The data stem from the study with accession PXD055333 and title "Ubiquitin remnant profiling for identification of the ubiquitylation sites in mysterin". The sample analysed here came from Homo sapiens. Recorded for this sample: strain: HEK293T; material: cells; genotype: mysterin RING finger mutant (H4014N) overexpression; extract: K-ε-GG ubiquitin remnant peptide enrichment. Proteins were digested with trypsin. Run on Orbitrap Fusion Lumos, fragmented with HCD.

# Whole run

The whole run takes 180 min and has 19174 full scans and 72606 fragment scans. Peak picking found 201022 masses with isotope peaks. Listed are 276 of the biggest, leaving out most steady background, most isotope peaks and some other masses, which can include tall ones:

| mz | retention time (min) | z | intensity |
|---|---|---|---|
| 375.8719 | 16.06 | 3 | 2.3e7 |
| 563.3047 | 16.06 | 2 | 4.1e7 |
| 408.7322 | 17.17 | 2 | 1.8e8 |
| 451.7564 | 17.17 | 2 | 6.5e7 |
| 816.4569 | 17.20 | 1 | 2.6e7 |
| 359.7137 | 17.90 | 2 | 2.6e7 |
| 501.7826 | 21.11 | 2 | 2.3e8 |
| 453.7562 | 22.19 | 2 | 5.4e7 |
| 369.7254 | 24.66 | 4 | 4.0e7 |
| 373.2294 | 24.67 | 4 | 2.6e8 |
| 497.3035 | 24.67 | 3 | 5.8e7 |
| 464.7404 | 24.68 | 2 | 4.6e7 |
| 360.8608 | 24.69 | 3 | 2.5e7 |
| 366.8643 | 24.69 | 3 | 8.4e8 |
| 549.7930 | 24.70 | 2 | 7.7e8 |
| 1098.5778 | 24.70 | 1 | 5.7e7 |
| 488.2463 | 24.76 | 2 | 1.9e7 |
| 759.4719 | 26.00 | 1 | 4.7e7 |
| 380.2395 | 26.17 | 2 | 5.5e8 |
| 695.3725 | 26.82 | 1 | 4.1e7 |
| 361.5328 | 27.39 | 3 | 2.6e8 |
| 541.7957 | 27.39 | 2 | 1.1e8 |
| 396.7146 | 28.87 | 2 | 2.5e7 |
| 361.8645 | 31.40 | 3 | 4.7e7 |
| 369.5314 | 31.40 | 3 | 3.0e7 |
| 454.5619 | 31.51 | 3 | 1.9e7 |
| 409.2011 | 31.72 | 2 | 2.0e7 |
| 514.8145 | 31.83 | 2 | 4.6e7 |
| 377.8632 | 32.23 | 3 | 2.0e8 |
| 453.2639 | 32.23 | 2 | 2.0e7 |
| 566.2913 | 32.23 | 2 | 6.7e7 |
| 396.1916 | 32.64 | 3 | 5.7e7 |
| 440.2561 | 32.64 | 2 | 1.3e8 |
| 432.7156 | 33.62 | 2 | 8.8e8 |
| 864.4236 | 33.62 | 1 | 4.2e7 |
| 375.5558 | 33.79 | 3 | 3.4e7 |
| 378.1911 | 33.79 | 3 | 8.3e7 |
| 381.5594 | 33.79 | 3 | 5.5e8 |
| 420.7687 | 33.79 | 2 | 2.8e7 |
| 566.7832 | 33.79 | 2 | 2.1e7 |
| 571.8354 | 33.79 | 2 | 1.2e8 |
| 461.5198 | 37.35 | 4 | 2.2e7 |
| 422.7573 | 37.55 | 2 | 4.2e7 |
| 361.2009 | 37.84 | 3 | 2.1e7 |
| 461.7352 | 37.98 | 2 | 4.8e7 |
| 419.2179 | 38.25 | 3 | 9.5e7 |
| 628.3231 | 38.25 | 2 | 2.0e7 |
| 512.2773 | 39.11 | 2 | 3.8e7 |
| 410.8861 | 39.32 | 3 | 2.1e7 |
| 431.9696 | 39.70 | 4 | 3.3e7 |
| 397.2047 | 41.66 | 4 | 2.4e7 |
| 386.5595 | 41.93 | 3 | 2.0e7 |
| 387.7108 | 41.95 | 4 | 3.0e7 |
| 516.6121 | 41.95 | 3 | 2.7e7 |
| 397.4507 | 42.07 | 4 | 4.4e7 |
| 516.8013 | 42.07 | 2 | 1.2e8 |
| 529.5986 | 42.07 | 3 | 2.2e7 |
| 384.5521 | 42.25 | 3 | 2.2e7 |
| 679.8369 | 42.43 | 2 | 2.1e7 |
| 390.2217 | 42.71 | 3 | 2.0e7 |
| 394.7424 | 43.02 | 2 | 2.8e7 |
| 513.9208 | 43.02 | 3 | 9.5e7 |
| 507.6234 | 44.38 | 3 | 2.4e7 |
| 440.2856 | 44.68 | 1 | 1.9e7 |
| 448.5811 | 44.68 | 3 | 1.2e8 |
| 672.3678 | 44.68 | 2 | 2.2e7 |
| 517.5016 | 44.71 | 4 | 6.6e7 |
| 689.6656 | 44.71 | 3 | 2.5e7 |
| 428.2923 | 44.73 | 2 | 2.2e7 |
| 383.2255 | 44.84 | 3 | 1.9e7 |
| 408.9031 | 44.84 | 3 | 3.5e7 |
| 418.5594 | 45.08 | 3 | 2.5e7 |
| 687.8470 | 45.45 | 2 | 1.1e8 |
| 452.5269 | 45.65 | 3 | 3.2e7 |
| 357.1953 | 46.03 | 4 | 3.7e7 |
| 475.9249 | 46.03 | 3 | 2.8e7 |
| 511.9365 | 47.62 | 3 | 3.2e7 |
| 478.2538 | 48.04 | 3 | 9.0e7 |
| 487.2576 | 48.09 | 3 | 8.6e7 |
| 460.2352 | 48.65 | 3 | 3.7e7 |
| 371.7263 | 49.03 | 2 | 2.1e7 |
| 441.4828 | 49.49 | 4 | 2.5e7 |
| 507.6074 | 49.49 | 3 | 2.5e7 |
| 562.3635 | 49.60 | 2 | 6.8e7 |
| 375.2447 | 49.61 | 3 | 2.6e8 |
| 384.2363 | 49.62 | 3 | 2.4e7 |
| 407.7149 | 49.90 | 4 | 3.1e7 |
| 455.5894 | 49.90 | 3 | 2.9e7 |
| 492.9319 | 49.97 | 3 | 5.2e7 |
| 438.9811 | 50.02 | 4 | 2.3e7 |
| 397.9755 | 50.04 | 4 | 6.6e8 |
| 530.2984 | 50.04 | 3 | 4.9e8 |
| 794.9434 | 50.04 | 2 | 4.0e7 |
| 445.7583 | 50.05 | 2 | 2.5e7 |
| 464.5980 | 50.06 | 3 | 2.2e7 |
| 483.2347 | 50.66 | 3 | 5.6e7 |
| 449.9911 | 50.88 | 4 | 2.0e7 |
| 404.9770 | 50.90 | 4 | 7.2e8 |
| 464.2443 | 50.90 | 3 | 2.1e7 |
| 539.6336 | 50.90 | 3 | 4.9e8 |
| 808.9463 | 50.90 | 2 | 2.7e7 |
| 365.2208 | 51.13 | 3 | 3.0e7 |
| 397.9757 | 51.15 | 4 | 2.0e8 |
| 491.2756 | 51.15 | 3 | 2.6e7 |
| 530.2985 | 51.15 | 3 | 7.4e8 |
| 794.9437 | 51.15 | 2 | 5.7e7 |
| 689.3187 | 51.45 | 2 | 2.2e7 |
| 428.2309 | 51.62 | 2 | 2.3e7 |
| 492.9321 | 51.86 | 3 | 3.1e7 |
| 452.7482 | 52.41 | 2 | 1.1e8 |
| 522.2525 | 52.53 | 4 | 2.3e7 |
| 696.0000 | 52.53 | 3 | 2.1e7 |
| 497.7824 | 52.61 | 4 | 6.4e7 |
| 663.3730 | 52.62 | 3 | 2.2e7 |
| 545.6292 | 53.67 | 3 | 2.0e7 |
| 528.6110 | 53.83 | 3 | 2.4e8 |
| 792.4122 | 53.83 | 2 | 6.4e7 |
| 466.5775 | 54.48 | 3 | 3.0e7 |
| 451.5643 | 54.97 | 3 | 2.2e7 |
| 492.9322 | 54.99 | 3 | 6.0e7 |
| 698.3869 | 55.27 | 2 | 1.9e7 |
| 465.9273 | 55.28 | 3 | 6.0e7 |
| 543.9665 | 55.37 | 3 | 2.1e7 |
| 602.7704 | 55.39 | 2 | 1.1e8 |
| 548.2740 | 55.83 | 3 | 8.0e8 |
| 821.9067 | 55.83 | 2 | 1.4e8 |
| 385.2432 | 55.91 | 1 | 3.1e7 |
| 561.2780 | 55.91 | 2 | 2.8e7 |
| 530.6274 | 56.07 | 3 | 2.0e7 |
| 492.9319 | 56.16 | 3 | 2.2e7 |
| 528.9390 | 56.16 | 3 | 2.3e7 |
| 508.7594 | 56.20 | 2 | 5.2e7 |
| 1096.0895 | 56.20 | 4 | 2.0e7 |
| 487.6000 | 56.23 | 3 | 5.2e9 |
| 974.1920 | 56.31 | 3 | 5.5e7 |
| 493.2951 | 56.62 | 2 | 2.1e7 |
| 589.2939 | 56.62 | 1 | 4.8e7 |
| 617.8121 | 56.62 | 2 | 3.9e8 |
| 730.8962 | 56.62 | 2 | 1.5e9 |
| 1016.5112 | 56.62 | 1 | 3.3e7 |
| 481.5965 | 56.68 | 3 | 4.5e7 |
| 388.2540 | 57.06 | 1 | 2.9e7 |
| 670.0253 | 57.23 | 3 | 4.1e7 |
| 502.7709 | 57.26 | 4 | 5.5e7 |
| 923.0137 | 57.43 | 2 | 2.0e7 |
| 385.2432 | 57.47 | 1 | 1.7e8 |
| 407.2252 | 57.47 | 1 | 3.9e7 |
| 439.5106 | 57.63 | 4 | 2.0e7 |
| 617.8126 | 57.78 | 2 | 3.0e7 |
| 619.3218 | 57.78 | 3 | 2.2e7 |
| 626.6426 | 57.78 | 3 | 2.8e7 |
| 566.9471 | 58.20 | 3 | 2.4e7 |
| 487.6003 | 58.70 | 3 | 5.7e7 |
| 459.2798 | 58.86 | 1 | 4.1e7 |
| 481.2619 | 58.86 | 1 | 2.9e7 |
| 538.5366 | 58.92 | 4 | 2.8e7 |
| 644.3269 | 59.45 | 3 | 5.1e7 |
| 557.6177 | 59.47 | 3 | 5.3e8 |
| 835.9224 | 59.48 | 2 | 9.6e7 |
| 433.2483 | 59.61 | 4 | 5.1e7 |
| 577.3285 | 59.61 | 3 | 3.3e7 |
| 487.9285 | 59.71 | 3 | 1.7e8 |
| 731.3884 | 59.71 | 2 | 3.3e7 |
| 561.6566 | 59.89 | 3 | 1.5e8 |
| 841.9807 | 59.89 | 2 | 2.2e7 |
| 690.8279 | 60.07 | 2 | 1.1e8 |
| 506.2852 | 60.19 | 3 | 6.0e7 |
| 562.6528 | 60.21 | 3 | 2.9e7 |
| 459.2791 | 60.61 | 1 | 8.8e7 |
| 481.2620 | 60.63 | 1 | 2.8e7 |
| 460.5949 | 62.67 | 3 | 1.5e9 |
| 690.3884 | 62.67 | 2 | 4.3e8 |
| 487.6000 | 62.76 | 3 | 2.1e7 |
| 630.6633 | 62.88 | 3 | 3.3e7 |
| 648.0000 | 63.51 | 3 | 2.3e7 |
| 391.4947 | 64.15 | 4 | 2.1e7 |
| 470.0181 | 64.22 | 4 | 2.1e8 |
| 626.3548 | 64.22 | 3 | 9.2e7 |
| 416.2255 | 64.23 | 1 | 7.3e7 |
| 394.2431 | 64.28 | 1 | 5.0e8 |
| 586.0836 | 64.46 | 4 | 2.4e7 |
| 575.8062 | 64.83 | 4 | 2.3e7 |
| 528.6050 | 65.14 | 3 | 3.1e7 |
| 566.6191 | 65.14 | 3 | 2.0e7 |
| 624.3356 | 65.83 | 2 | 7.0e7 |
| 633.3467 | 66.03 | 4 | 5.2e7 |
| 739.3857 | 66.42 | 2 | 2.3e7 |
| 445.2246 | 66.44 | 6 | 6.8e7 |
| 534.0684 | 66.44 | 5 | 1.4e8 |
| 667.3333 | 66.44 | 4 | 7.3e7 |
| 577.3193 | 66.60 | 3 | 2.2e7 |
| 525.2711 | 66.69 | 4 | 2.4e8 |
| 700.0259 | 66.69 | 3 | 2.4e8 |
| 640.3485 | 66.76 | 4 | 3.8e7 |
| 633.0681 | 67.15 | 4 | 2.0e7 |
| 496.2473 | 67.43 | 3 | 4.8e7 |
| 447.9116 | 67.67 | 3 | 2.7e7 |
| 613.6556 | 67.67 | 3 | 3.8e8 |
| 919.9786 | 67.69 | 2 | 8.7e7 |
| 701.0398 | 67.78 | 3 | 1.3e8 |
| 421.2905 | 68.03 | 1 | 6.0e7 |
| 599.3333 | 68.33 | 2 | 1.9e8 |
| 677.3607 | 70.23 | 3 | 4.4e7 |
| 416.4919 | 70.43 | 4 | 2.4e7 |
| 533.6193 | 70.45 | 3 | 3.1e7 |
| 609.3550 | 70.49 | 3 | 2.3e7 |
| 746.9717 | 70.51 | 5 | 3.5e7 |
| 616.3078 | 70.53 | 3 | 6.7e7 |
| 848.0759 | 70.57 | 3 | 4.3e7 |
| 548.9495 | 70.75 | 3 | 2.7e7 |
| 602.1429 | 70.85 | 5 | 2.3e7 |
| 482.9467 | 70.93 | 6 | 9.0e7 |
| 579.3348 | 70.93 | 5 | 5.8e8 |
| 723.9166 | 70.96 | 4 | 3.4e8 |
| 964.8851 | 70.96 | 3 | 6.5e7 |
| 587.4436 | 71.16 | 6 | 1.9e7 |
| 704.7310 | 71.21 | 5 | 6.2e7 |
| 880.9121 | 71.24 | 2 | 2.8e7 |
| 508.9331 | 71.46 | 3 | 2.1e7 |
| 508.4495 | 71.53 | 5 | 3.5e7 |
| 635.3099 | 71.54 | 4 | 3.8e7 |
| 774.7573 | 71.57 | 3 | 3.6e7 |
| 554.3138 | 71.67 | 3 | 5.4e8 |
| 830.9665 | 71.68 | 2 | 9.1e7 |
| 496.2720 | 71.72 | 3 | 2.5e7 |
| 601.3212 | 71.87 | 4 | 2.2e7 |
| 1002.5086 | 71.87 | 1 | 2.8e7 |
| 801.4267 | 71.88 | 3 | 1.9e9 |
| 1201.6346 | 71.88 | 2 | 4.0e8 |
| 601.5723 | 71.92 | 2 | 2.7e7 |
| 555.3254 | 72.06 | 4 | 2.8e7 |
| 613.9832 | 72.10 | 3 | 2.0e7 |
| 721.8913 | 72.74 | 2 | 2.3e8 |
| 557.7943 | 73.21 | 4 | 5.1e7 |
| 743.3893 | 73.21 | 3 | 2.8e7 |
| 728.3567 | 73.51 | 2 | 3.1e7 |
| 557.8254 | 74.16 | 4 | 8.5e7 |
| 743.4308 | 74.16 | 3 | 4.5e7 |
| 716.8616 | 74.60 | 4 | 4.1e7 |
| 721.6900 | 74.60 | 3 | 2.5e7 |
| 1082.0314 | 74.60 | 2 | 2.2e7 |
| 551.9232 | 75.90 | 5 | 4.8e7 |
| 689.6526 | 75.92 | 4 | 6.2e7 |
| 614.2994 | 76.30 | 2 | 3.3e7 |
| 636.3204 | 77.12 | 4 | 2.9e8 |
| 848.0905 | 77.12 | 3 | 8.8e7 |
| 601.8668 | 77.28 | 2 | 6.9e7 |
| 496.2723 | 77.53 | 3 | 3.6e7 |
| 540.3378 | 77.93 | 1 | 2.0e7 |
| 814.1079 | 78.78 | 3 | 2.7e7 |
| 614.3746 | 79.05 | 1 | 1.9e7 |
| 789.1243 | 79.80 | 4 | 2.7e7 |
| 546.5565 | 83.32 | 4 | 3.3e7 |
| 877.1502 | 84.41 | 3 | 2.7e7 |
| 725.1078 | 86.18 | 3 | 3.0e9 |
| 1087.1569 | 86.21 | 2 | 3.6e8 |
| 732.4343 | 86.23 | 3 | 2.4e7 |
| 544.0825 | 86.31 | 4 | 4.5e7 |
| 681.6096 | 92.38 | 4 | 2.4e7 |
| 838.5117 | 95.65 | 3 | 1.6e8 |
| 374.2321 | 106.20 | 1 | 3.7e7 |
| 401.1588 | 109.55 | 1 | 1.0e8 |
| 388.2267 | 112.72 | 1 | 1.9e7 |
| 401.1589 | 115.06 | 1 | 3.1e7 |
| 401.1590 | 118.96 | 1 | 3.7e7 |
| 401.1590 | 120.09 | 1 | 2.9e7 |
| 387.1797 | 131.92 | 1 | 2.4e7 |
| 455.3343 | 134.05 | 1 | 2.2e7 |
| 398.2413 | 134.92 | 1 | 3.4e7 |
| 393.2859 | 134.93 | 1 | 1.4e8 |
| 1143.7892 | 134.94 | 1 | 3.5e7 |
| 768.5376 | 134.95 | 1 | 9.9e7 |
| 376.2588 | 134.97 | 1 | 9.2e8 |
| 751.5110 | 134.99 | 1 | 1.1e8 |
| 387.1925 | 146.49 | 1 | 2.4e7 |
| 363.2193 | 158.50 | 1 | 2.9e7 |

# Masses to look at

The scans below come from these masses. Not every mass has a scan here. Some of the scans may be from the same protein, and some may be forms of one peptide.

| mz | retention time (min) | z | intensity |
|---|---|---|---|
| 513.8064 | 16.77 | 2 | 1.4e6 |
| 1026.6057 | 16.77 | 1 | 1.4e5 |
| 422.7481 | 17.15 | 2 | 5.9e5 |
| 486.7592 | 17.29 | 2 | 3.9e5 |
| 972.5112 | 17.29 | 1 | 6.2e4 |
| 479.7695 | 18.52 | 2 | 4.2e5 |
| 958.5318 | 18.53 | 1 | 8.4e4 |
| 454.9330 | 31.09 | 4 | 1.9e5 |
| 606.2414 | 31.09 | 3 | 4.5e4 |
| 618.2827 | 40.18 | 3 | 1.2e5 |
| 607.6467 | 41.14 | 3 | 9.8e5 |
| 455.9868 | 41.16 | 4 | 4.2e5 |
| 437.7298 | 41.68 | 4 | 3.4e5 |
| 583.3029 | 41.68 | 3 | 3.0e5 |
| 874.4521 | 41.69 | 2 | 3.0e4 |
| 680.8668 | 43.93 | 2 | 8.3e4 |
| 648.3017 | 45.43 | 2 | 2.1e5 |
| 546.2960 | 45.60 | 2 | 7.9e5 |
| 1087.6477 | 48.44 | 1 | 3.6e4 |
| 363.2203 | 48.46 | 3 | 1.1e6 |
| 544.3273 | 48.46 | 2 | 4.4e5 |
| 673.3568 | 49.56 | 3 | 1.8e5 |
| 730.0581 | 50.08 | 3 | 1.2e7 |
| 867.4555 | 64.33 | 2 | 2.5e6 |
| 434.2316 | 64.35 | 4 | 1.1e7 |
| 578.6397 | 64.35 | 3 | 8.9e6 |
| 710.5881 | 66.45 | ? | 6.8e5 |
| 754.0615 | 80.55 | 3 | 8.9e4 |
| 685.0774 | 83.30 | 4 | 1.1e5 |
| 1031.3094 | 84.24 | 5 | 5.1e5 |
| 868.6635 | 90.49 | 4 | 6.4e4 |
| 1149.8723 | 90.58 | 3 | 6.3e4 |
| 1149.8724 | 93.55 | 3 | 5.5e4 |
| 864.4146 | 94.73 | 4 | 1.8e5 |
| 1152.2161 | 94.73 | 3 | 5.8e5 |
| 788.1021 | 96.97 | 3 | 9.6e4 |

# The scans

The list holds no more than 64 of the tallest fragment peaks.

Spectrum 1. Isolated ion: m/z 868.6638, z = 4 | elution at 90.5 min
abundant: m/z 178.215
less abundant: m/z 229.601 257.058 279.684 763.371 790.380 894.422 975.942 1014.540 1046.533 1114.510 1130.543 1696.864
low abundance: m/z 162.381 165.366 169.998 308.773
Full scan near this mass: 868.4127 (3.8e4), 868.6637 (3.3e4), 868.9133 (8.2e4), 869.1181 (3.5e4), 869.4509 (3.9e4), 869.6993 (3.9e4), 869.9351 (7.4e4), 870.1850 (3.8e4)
Peak labels: 763.371 -> y7, 894.422 -> y8, 1114.510 -> y18 2+, 1130.543 -> b10
Top candidate: LM(ox)DLDVEQLGIPEQEYSC(cam)VVK(gg)MPSGEFAR with an M+1 precursor (prob. 60%)
From: Proliferating cell nuclear antigen (PCNA, P12004), if the peptide is right

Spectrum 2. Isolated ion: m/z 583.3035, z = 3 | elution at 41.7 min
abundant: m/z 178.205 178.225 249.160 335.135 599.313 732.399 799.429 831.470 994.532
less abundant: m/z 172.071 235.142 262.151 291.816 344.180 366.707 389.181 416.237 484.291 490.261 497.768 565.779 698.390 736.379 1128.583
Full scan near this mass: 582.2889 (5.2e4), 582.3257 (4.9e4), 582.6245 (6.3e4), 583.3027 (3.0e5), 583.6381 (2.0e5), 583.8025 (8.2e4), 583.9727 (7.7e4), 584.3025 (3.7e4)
Peak labels: 484.291 -> y4, 599.313 -> y5, 698.390 -> y6, 799.429 -> y7, 1128.583 -> y11, 736.379 -> y13 2+, 249.160 -> a2
Top candidate: YIK(gg)TSGNATVDHLSK (prob. 90%)
From: E3 ubiquitin-protein ligase RING2 (RNF2, Q99496)

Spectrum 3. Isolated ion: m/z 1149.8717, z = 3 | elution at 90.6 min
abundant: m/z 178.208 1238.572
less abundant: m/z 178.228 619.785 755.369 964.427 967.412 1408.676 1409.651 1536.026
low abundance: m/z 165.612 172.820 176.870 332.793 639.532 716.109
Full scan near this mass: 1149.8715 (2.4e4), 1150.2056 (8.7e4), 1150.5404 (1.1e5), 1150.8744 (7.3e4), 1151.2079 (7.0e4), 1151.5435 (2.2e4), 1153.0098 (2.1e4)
Peak labels: 755.369 -> y6, 1238.572 -> y10, 619.785 -> y10 2+, 1408.676 -> y12, 967.412 -> b7
Top candidate: VSDYEMK(gg)LM(ox)DLDVEQLGIPEQEYSC(cam)VVK (prob. 50%); alternatively VSDYEM(ox)K(gg)LMDLDVEQLGIPEQEYSC(cam)VVK (prob. 10%)
From: Proliferating cell nuclear antigen (PCNA, P12004), if the peptide is right

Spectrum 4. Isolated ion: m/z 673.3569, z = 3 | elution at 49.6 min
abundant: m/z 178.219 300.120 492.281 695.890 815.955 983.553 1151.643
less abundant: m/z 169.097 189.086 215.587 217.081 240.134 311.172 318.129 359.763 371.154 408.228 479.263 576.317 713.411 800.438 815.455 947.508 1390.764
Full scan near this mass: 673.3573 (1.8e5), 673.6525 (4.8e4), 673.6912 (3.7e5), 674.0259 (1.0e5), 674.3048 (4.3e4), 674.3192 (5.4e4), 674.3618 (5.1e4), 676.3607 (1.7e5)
Peak labels: 815.455 -> y6, 408.228 -> y6 2+, 983.553 -> y8, 492.281 -> y8 2+, 1151.643 -> y10, 576.317 -> y10 2+, 1390.764 -> y13, 695.890 -> y13 2+, 217.081 -> b2, 318.129 -> b3, 300.120 -> b3-H2O, 371.154 -> b4-H2O, 189.086 -> a2, 169.097 -> int AP, 240.134 -> int APA, 311.172 -> int APAA, 479.263 -> int PAAPAA
Top candidate: SETAPAAPAAPAPAEK(gg)TPVK (prob. 80%); alternatively SETAPAAPAAPAPAEKTPVK(gg) (prob. 10%)
From: Histone H1.4 (H1-4, P10412)

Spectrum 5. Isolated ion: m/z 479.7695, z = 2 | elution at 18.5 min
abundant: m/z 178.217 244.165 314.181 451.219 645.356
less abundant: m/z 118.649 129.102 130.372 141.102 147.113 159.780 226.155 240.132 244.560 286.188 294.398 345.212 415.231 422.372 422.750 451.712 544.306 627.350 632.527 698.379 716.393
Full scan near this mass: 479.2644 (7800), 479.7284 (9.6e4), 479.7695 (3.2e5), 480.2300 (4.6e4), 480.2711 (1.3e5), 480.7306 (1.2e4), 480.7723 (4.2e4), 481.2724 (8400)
Peak labels: 147.113 -> y1, 244.165 -> y2, 345.212 -> y3, 544.306 -> y6, 645.356 -> y7, 716.393 -> y8, 314.181 -> b2, 415.231 -> b3, 129.102 -> y1-H2O, 226.155 -> y2-H2O, 627.350 -> y7-H2O, 698.379 -> y8-H2O, 286.188 -> a2
Top candidate: K(gg)ATGAATPK (prob. 99%)
From: Histone H1.4 (H1-4, P10412)

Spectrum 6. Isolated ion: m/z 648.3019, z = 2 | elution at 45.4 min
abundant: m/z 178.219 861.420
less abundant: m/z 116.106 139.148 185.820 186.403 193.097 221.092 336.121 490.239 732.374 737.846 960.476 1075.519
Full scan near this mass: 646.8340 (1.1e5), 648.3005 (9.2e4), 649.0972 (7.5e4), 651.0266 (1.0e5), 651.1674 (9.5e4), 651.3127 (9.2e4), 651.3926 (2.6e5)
Peak labels: 490.239 -> y4, 732.374 -> y5, 861.420 -> y6, 960.476 -> y7, 1075.519 -> y8, 221.092 -> b2, 336.121 -> b3, 193.097 -> a2
Top candidate: GYDVEK(gg)NNSR (prob. 99%)
From: Histone H1.4 (H1-4, P10412) (or a close relative)

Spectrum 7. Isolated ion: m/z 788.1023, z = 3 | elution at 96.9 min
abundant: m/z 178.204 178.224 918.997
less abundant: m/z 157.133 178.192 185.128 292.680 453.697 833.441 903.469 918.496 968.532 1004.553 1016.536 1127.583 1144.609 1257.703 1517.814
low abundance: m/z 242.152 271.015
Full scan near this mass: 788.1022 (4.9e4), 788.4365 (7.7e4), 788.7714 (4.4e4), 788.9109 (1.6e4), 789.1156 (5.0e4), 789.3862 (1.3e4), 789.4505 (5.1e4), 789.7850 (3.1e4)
Peak labels: 903.469 -> y8, 1016.536 -> y9, 1144.609 -> y10, 1257.703 -> y11, 918.496 -> y17 2+, 185.128 -> b2, 1127.583 -> y10-NH3, 157.133 -> a2, 918.997 -> y17 2+ 13C
Top candidate: LAATAVGGGFFLLQLANHTGYIK (prob. 90%)
From: FUN14 domain-containing protein 2 (FUNDC2, Q9BWH2)

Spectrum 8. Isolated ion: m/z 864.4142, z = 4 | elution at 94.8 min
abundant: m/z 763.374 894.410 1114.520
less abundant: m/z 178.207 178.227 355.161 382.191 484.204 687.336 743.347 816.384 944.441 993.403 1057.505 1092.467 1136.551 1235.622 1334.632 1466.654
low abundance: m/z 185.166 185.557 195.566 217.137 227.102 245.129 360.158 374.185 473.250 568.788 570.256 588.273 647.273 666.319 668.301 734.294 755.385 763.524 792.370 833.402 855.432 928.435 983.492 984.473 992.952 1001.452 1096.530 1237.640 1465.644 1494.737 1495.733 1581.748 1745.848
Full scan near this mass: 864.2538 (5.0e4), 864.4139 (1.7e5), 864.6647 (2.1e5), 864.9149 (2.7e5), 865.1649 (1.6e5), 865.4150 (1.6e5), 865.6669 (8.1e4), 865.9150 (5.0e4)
Peak labels: 666.319 -> y6, 763.374 -> y7, 382.191 -> y7 2+, 894.410 -> y8, 1136.551 -> y9, 568.788 -> y9 2+, 1235.622 -> y10, 1494.737 -> y12, 1581.748 -> y13, 1001.452 -> y16 2+, 1114.520 -> y18 2+, 743.347 -> y18 3+, 245.129 -> b2, 360.158 -> b3, 473.250 -> b4, 588.273 -> b5, 687.336 -> b6, 816.384 -> b7, 944.441 -> b8, 1057.505 -> b9, 928.435 -> y15-H2O 2+, 992.952 -> y16-NH3 2+, 570.256 -> b5-H2O, 1096.530 -> b10-H2O, 217.137 -> a2, 227.102 -> int PE, 355.161 -> int PEQ, 374.185 -> int K(gg)M, 484.204 -> int PEQE, 647.273 -> int PEQEY, 1495.733 -> y12 13C
Top candidate: LMDLDVEQLGIPEQEYSC(cam)VVK(gg)MPSGEFAR (prob. 99%)
From: Proliferating cell nuclear antigen (PCNA, P12004)

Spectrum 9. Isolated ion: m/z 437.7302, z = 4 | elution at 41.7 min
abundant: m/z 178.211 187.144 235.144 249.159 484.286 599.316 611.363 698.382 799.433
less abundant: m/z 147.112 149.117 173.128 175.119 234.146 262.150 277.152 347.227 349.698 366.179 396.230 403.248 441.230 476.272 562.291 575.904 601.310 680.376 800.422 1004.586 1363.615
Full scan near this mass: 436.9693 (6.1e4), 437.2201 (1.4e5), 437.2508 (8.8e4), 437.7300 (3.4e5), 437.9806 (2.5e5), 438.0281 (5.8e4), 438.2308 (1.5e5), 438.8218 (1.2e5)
The same neutral mass as scan 2, in a different charge state and at about the same time. Recurring here: scan 2's y4, y5, y6 and y7.
Peak labels: 147.112 -> y1, 234.146 -> y2, 347.227 -> y3, 484.286 -> y4, 599.316 -> y5, 698.382 -> y6, 349.698 -> y6 2+, 799.433 -> y7, 277.152 -> b2, 680.376 -> y6-H2O, 249.159 -> a2, 366.179 -> int DHL
Top candidate: YIK(gg)TSGNATVDHLSK (prob. 99%)
From: E3 ubiquitin-protein ligase RING2 (RNF2, Q99496)

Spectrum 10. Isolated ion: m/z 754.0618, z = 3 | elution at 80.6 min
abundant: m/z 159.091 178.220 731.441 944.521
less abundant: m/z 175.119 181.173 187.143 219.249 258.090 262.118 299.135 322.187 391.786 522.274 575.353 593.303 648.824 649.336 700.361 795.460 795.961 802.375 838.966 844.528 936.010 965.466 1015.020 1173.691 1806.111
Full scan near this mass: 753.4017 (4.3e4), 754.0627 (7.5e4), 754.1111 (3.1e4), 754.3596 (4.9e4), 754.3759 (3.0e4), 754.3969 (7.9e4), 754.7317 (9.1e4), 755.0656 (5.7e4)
Peak labels: 175.119 -> y1, 575.353 -> y5, 731.441 -> y7, 844.528 -> y8, 1173.691 -> y10, 795.460 -> y14 2+, 838.966 -> y15 2+, 944.521 -> y17 2+, 936.010 -> y17-NH3 2+, 299.135 -> int PNS, 159.091 -> imm W
Top candidate: EGWPNSPYGVSK(gg)LGVTVLSR (prob. 90%)
From: Carbonyl reductase [NADPH] 3 (CBR3, O75828)

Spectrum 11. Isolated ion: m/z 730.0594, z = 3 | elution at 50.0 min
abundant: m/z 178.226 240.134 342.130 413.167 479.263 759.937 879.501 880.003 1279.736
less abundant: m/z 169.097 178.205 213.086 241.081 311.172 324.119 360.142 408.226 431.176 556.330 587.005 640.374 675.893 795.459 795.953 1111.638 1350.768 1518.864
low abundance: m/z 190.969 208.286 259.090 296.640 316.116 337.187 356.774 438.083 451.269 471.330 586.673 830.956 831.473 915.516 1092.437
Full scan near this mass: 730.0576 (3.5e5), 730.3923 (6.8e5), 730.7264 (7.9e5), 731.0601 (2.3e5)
Peak labels: 471.330 -> y4, 1111.638 -> y9, 556.330 -> y9 2+, 1279.736 -> y11, 640.374 -> y11 2+, 1350.768 -> y12, 675.893 -> y12 2+, 1518.864 -> y14, 759.937 -> y14 2+, 795.459 -> y15 2+, 830.956 -> y16 2+, 879.501 -> y17 2+, 259.090 -> b2, 360.142 -> b3, 431.176 -> b4, 241.081 -> b2-H2O, 342.130 -> b3-H2O, 413.167 -> b4-H2O, 169.097 -> int AP, 240.134 -> int APA, 311.172 -> int APAA, 337.187 -> int PAAP, 408.226 -> int PAAPA, 479.263 -> int PAAPAA, 880.003 -> y17 2+ 13C
Top candidate: (ac)-SETAPAAPAAPAPAEK(gg)TPVKK (prob. 80%); alternatively (ac)-SETAPAAPAAPAPAEKTPVK(gg)K (prob. 15%)
From: Histone H1.4 (H1-4, P10412)

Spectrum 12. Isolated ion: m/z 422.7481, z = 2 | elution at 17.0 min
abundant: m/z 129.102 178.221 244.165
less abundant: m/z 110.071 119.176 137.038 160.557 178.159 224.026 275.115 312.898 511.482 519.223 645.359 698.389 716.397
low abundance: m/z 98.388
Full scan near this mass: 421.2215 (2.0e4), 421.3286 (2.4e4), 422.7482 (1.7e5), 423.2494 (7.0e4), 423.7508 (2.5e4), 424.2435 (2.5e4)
Against scan 5, this peptide measures about 114.04 Da lighter. Recurring here: that scan's y2, y7 and y8.
Peak labels: 244.165 -> y2, 645.359 -> y7, 716.397 -> y8, 698.389 -> b8, 129.102 -> y1-H2O
Top candidate: KATGAATPK (prob. 99%)
From: Histone H1.4 (H1-4, P10412)

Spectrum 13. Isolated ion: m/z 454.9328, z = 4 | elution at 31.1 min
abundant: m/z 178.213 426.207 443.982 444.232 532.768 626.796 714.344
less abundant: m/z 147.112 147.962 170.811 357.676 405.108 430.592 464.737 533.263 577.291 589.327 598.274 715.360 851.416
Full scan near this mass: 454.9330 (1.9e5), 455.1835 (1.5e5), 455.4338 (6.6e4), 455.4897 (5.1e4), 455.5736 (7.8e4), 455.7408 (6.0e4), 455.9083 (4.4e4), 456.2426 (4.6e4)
Peak labels: 577.291 -> y3, 714.344 -> y4, 357.676 -> y4 2+, 851.416 -> y5, 426.207 -> y5 2+, 532.768 -> y7 2+, 598.274 -> y8 2+, 626.796 -> y9 2+, 405.108 -> b3
Top candidate: C(cam)EDC(cam)GMNVHHK(gg)C(cam)R (prob. 99%)
From: Protein kinase C delta type (PRKCD, Q05655)

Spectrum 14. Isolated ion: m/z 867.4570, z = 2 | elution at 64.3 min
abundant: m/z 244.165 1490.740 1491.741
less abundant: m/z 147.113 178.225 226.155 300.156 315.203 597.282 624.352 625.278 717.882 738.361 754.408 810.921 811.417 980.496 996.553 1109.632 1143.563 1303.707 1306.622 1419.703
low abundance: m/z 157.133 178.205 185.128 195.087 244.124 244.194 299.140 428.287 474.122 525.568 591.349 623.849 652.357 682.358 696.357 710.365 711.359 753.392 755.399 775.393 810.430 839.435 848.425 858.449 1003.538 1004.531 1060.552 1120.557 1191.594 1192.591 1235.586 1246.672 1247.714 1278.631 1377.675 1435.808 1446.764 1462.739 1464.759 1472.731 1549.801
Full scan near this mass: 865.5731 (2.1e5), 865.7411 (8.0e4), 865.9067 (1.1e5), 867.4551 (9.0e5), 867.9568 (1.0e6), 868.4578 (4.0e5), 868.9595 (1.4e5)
Peak labels: 147.113 -> y1, 244.165 -> y2, 315.203 -> y3, 428.287 -> y4, 591.349 -> y5, 754.408 -> y6, 996.553 -> y7, 1109.632 -> y8, 623.849 -> y9 2+, 1303.707 -> y10, 652.357 -> y10 2+, 717.882 -> y11 2+, 1549.801 -> y12, 775.393 -> y12 2+, 810.921 -> y13 2+, 185.128 -> b2, 300.156 -> b3, 625.278 -> b6, 738.361 -> b7, 980.496 -> b8, 1143.563 -> b9, 1306.622 -> b10, 1419.703 -> b11, 710.365 -> b11 2+, 1490.740 -> b12, 226.155 -> y2-H2O, 1472.731 -> b12-H2O, 157.133 -> a2, 597.282 -> a6, 1278.631 -> a10, 1462.739 -> a12, 858.449 -> prec-H2O 2+, 195.087 -> int GH, 682.358 -> int LK(gg)YY, 624.352 -> y9 2+ 13C, 811.417 -> y13 2+ 13C, 1491.741 -> b12 13C
Top candidate: IADMGHLK(gg)YYLAPK (prob. 99%)
From: Proliferating cell nuclear antigen (PCNA, P12004)

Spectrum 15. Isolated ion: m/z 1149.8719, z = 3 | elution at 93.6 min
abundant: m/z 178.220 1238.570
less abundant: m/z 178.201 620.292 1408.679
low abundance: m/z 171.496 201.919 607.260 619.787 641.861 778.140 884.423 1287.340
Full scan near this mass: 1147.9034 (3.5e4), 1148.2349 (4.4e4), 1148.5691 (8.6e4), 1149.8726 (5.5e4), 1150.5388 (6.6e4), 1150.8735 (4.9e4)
Peak labels: 884.423 -> y7, 1238.570 -> y10, 619.787 -> y10 2+, 1408.679 -> y12, 620.292 -> y10 2+ 13C
Top candidate: VSDYEM(ox)K(gg)LMDLDVEQLGIPEQEYSC(cam)VVK (prob. 30%); alternatively VSDYEMK(gg)LM(ox)DLDVEQLGIPEQEYSC(cam)VVK (prob. 30%)
From: Proliferating cell nuclear antigen (PCNA, P12004), if the peptide is right

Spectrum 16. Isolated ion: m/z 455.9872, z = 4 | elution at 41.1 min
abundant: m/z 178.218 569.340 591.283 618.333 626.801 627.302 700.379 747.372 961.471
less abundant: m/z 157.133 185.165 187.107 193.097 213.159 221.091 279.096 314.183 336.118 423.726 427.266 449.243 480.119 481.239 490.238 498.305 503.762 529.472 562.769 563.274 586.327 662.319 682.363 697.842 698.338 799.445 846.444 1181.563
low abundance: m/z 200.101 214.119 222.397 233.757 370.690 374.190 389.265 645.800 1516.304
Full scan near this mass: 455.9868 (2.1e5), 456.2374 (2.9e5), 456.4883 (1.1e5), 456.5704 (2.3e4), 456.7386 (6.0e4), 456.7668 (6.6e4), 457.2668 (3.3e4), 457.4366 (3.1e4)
Peak labels: 490.238 -> y4, 618.333 -> y5, 747.372 -> y6, 374.190 -> y6 2+, 846.444 -> y7, 423.726 -> y7 2+, 961.471 -> y8, 481.239 -> y8 2+, 562.769 -> y9 2+, 1181.563 -> y10, 591.283 -> y10 2+, 626.801 -> y11 2+, 662.319 -> y12 2+, 697.842 -> y13 2+, 314.183 -> b2, 427.266 -> b3, 498.305 -> b4, 569.340 -> b5, 193.097 -> int GY-CO, 200.101 -> int AAG, 214.119 -> int AAA, 221.091 -> int GY, 279.096 -> int YD, 336.118 -> int GYD, 563.274 -> y9 2+ 13C, 627.302 -> y11 2+ 13C, 698.338 -> y13 2+ 13C
Top candidate: K(gg)ALAAAGYDVEKNNSR (prob. 99%)
From: Histone H1.4 (H1-4, P10412) (or a close relative)

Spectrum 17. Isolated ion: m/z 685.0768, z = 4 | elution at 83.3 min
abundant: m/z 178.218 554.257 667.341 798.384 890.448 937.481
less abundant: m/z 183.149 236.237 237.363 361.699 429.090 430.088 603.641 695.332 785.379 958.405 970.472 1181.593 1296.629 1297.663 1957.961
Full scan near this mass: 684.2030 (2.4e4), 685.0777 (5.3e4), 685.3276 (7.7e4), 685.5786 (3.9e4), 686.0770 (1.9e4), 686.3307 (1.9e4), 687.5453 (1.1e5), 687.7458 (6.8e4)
Peak labels: 695.332 -> y6, 937.481 -> y7, 1181.593 -> y9, 1296.629 -> y10, 785.379 -> y12 2+, 890.448 -> y14 2+, 970.472 -> y15 2+, 554.257 -> b5, 667.341 -> b6, 798.384 -> b7, 958.405 -> b8
Top candidate: SLHSELMC(cam)PIC(cam)LDMLK(gg)NTMTTK (prob. 90%)
From: E3 ubiquitin-protein ligase RING2 (RNF2, Q99496) (or a close relative)

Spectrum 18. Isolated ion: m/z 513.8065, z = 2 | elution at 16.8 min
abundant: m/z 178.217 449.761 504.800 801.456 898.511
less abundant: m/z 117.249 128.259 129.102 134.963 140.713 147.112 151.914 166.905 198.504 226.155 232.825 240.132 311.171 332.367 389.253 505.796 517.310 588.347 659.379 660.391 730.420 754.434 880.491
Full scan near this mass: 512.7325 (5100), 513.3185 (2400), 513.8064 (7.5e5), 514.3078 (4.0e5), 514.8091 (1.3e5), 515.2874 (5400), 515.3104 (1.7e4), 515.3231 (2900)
Peak labels: 147.112 -> y1, 389.253 -> y2, 517.310 -> y4, 588.347 -> y5, 659.379 -> y6, 730.420 -> y7, 801.456 -> y8, 898.511 -> y9, 449.761 -> y9 2+, 226.155 -> b2, 880.491 -> b9, 129.102 -> y1-H2O, 311.171 -> b8-NH3 2+, 504.800 -> prec-H2O 2+, 240.132 -> int PAA
Top candidate: KPAAAAGAK(gg)K (prob. 98%)
From: Histone H1.4 (H1-4, P10412)

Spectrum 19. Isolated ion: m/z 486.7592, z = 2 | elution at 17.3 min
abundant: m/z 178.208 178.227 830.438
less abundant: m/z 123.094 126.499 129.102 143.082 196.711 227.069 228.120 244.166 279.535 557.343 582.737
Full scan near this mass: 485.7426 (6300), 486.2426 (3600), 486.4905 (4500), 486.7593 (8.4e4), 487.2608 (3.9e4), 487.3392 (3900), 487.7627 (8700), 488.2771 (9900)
Peak labels: 244.166 -> y2, 557.343 -> y4, 830.438 -> y7, 143.082 -> b2, 129.102 -> y1-H2O
Top candidate: AASGEAK(gg)PK (prob. 90%)
From: Histone H1.4 (H1-4, P10412) (or a close relative)

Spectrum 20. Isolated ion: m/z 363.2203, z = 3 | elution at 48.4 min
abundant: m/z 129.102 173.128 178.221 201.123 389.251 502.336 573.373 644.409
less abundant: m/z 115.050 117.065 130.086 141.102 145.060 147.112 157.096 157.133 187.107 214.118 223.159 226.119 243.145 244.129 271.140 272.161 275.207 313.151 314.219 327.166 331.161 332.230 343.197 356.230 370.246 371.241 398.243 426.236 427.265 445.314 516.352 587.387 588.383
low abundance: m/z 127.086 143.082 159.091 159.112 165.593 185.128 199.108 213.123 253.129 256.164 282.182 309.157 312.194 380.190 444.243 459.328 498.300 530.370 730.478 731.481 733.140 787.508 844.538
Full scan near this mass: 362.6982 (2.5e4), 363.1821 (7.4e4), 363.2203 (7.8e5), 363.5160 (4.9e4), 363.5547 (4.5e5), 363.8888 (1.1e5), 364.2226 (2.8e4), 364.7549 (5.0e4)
Peak labels: 147.112 -> y1, 389.251 -> y2, 502.336 -> y3, 573.373 -> y4, 644.409 -> y5, 844.538 -> y7, 282.182 -> y7 3+, 145.060 -> b2, 244.129 -> b3, 331.161 -> b4, 444.243 -> b5, 129.102 -> y1-H2O, 130.086 -> y1-NH3, 371.241 -> y2-H2O, 226.119 -> b3-H2O, 313.151 -> b4-H2O, 426.236 -> b5-H2O, 117.065 -> a2, 256.164 -> int LAA, 272.161 -> int SLA, 343.197 -> int SLAA, 427.265 -> int ALK(gg), 498.300 -> int AALK(gg)
Top candidate: SGVSLAALK(gg)K (prob. 99%)
From: Histone H1.4 (H1-4, P10412) (or a close relative)

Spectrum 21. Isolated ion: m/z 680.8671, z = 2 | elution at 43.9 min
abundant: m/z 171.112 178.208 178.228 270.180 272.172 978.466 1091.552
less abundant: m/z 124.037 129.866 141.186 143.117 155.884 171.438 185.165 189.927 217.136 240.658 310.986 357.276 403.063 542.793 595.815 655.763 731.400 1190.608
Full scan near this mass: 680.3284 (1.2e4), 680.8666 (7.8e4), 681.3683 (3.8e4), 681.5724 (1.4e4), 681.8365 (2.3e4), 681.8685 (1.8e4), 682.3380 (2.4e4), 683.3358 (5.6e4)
Peak labels: 731.400 -> y6, 978.466 -> y8, 1091.552 -> y9, 1190.608 -> y10, 595.815 -> y10 2+, 171.112 -> b2, 270.180 -> b3, 143.117 -> a2
Top candidate: AVVISC(cam)AKDGVK(gg) (prob. 45%); alternatively AVVISC(cam)AK(gg)DGVK (prob. 35%)
From: Proliferating cell nuclear antigen (PCNA, P12004), if the peptide is right

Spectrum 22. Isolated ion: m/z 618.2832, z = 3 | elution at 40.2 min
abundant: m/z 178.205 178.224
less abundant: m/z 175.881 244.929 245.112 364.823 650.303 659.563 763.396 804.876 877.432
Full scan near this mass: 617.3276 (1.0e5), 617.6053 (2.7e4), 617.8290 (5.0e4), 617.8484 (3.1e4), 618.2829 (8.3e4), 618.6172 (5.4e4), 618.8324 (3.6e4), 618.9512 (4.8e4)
Peak labels: 650.303 -> y6, 763.396 -> y7, 877.432 -> y8
Top candidate: SK(gg)GESNQMNLDTASEK (prob. 60%)
From: E3 ubiquitin-protein ligase RING2 (RNF2, Q99496), if the peptide is right

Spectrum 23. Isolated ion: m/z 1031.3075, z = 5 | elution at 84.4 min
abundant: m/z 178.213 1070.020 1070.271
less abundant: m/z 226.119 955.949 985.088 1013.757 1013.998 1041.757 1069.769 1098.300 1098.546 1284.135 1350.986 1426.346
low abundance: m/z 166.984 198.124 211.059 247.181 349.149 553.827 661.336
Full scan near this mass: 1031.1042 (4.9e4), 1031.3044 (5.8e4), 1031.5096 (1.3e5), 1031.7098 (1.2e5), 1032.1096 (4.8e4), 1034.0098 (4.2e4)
Peak labels: none made
Top candidate: no reliable match

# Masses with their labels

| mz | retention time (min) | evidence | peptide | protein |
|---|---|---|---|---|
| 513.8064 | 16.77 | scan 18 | KPAAAAGAK(gg)K | H1-4 |
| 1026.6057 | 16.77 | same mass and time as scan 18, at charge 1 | KPAAAAGAK(gg)K | H1-4 |
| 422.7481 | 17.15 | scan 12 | KATGAATPK | H1-4 |
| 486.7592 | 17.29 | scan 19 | AASGEAK(gg)PK | H1-4 (or a close relative) |
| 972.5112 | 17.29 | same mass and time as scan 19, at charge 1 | AASGEAK(gg)PK | H1-4 (or a close relative) |
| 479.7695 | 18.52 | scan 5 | K(gg)ATGAATPK | H1-4 |
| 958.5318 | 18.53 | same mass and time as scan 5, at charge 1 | K(gg)ATGAATPK | H1-4 |
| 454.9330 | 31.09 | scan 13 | C(cam)EDC(cam)GMNVHHK(gg)C(cam)R | PRKCD |
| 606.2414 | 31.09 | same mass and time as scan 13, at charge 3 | C(cam)EDC(cam)GMNVHHK(gg)C(cam)R | PRKCD |
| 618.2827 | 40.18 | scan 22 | SK(gg)GESNQMNLDTASEK (uncertain) | RNF2, if the peptide is right |
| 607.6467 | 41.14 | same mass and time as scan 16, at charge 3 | K(gg)ALAAAGYDVEKNNSR | H1-4 (or a close relative) |
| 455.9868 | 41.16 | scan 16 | K(gg)ALAAAGYDVEKNNSR | H1-4 (or a close relative) |
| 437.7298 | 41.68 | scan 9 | YIK(gg)TSGNATVDHLSK | RNF2 |
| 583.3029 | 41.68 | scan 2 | YIK(gg)TSGNATVDHLSK | RNF2 |
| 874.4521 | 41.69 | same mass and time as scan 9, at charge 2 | YIK(gg)TSGNATVDHLSK | RNF2 |
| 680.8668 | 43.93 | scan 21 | AVVISC(cam)AKDGVK(gg) (only a guess) | PCNA, if the peptide is right |
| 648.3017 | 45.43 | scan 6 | GYDVEK(gg)NNSR | H1-4 (or a close relative) |
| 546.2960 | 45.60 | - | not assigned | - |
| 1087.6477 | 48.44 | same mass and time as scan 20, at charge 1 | SGVSLAALK(gg)K | H1-4 (or a close relative) |
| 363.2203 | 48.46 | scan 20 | SGVSLAALK(gg)K | H1-4 (or a close relative) |
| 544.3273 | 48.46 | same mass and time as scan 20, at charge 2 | SGVSLAALK(gg)K | H1-4 (or a close relative) |
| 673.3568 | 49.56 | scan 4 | SETAPAAPAAPAPAEK(gg)TPVK (site uncertain) | H1-4 |
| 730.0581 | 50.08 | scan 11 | (ac)-SETAPAAPAAPAPAEK(gg)TPVKK (site uncertain) | H1-4 |
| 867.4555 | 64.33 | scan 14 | IADMGHLK(gg)YYLAPK | PCNA |
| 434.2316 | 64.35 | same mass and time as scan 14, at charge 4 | IADMGHLK(gg)YYLAPK | PCNA |
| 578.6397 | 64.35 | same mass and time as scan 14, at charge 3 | IADMGHLK(gg)YYLAPK | PCNA |
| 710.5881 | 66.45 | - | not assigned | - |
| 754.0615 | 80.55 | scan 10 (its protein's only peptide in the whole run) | EGWPNSPYGVSK(gg)LGVTVLSR | CBR3 (rests on one peptide) |
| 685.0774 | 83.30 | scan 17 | SLHSELMC(cam)PIC(cam)LDMLK(gg)NTMTTK | RNF2 (or a close relative) |
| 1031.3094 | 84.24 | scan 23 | not assigned | - |
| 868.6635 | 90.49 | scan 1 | LM(ox)DLDVEQLGIPEQEYSC(cam)VVK(gg)MPSGEFAR with an M+1 precursor (uncertain) | PCNA, if the peptide is right |
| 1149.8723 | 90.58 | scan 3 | VSDYEMK(gg)LM(ox)DLDVEQLGIPEQEYSC(cam)VVK (uncertain) | PCNA, if the peptide is right |
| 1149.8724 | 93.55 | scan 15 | VSDYEM(ox)K(gg)LMDLDVEQLGIPEQEYSC(cam)VVK (only a guess) | PCNA, if the peptide is right |
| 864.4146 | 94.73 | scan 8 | LMDLDVEQLGIPEQEYSC(cam)VVK(gg)MPSGEFAR | PCNA |
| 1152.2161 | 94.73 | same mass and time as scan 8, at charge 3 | LMDLDVEQLGIPEQEYSC(cam)VVK(gg)MPSGEFAR | PCNA |
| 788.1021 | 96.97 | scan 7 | LAATAVGGGFFLLQLANHTGYIK | FUNDC2 |

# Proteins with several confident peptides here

- Scans 2, 9 and 17: 2 peptides of E3 ubiquitin-protein ligase RING2 (RNF2, Q99496). These scans cover residues 44-65 and 247-261 of its 336 residues. 1 of the peptides could also come from a close relative. Scan 22 may belong here too.
- Scans 4, 5, 6, 11, 12, 16, 18, 19 and 20: 8 peptides of Histone H1.4 (H1-4, P10412). These scans cover residues 2-22, 55-79, 111-119, 140-148 and 160-169 of its 219 residues. 4 of the peptides could also come from a close relative.
- Scans 8 and 14: 2 peptides of Proliferating cell nuclear antigen (PCNA, P12004). These scans cover residues 118-146 and 241-254 of its 261 residues. Scans 1, 3, 15 and 21 may belong here too.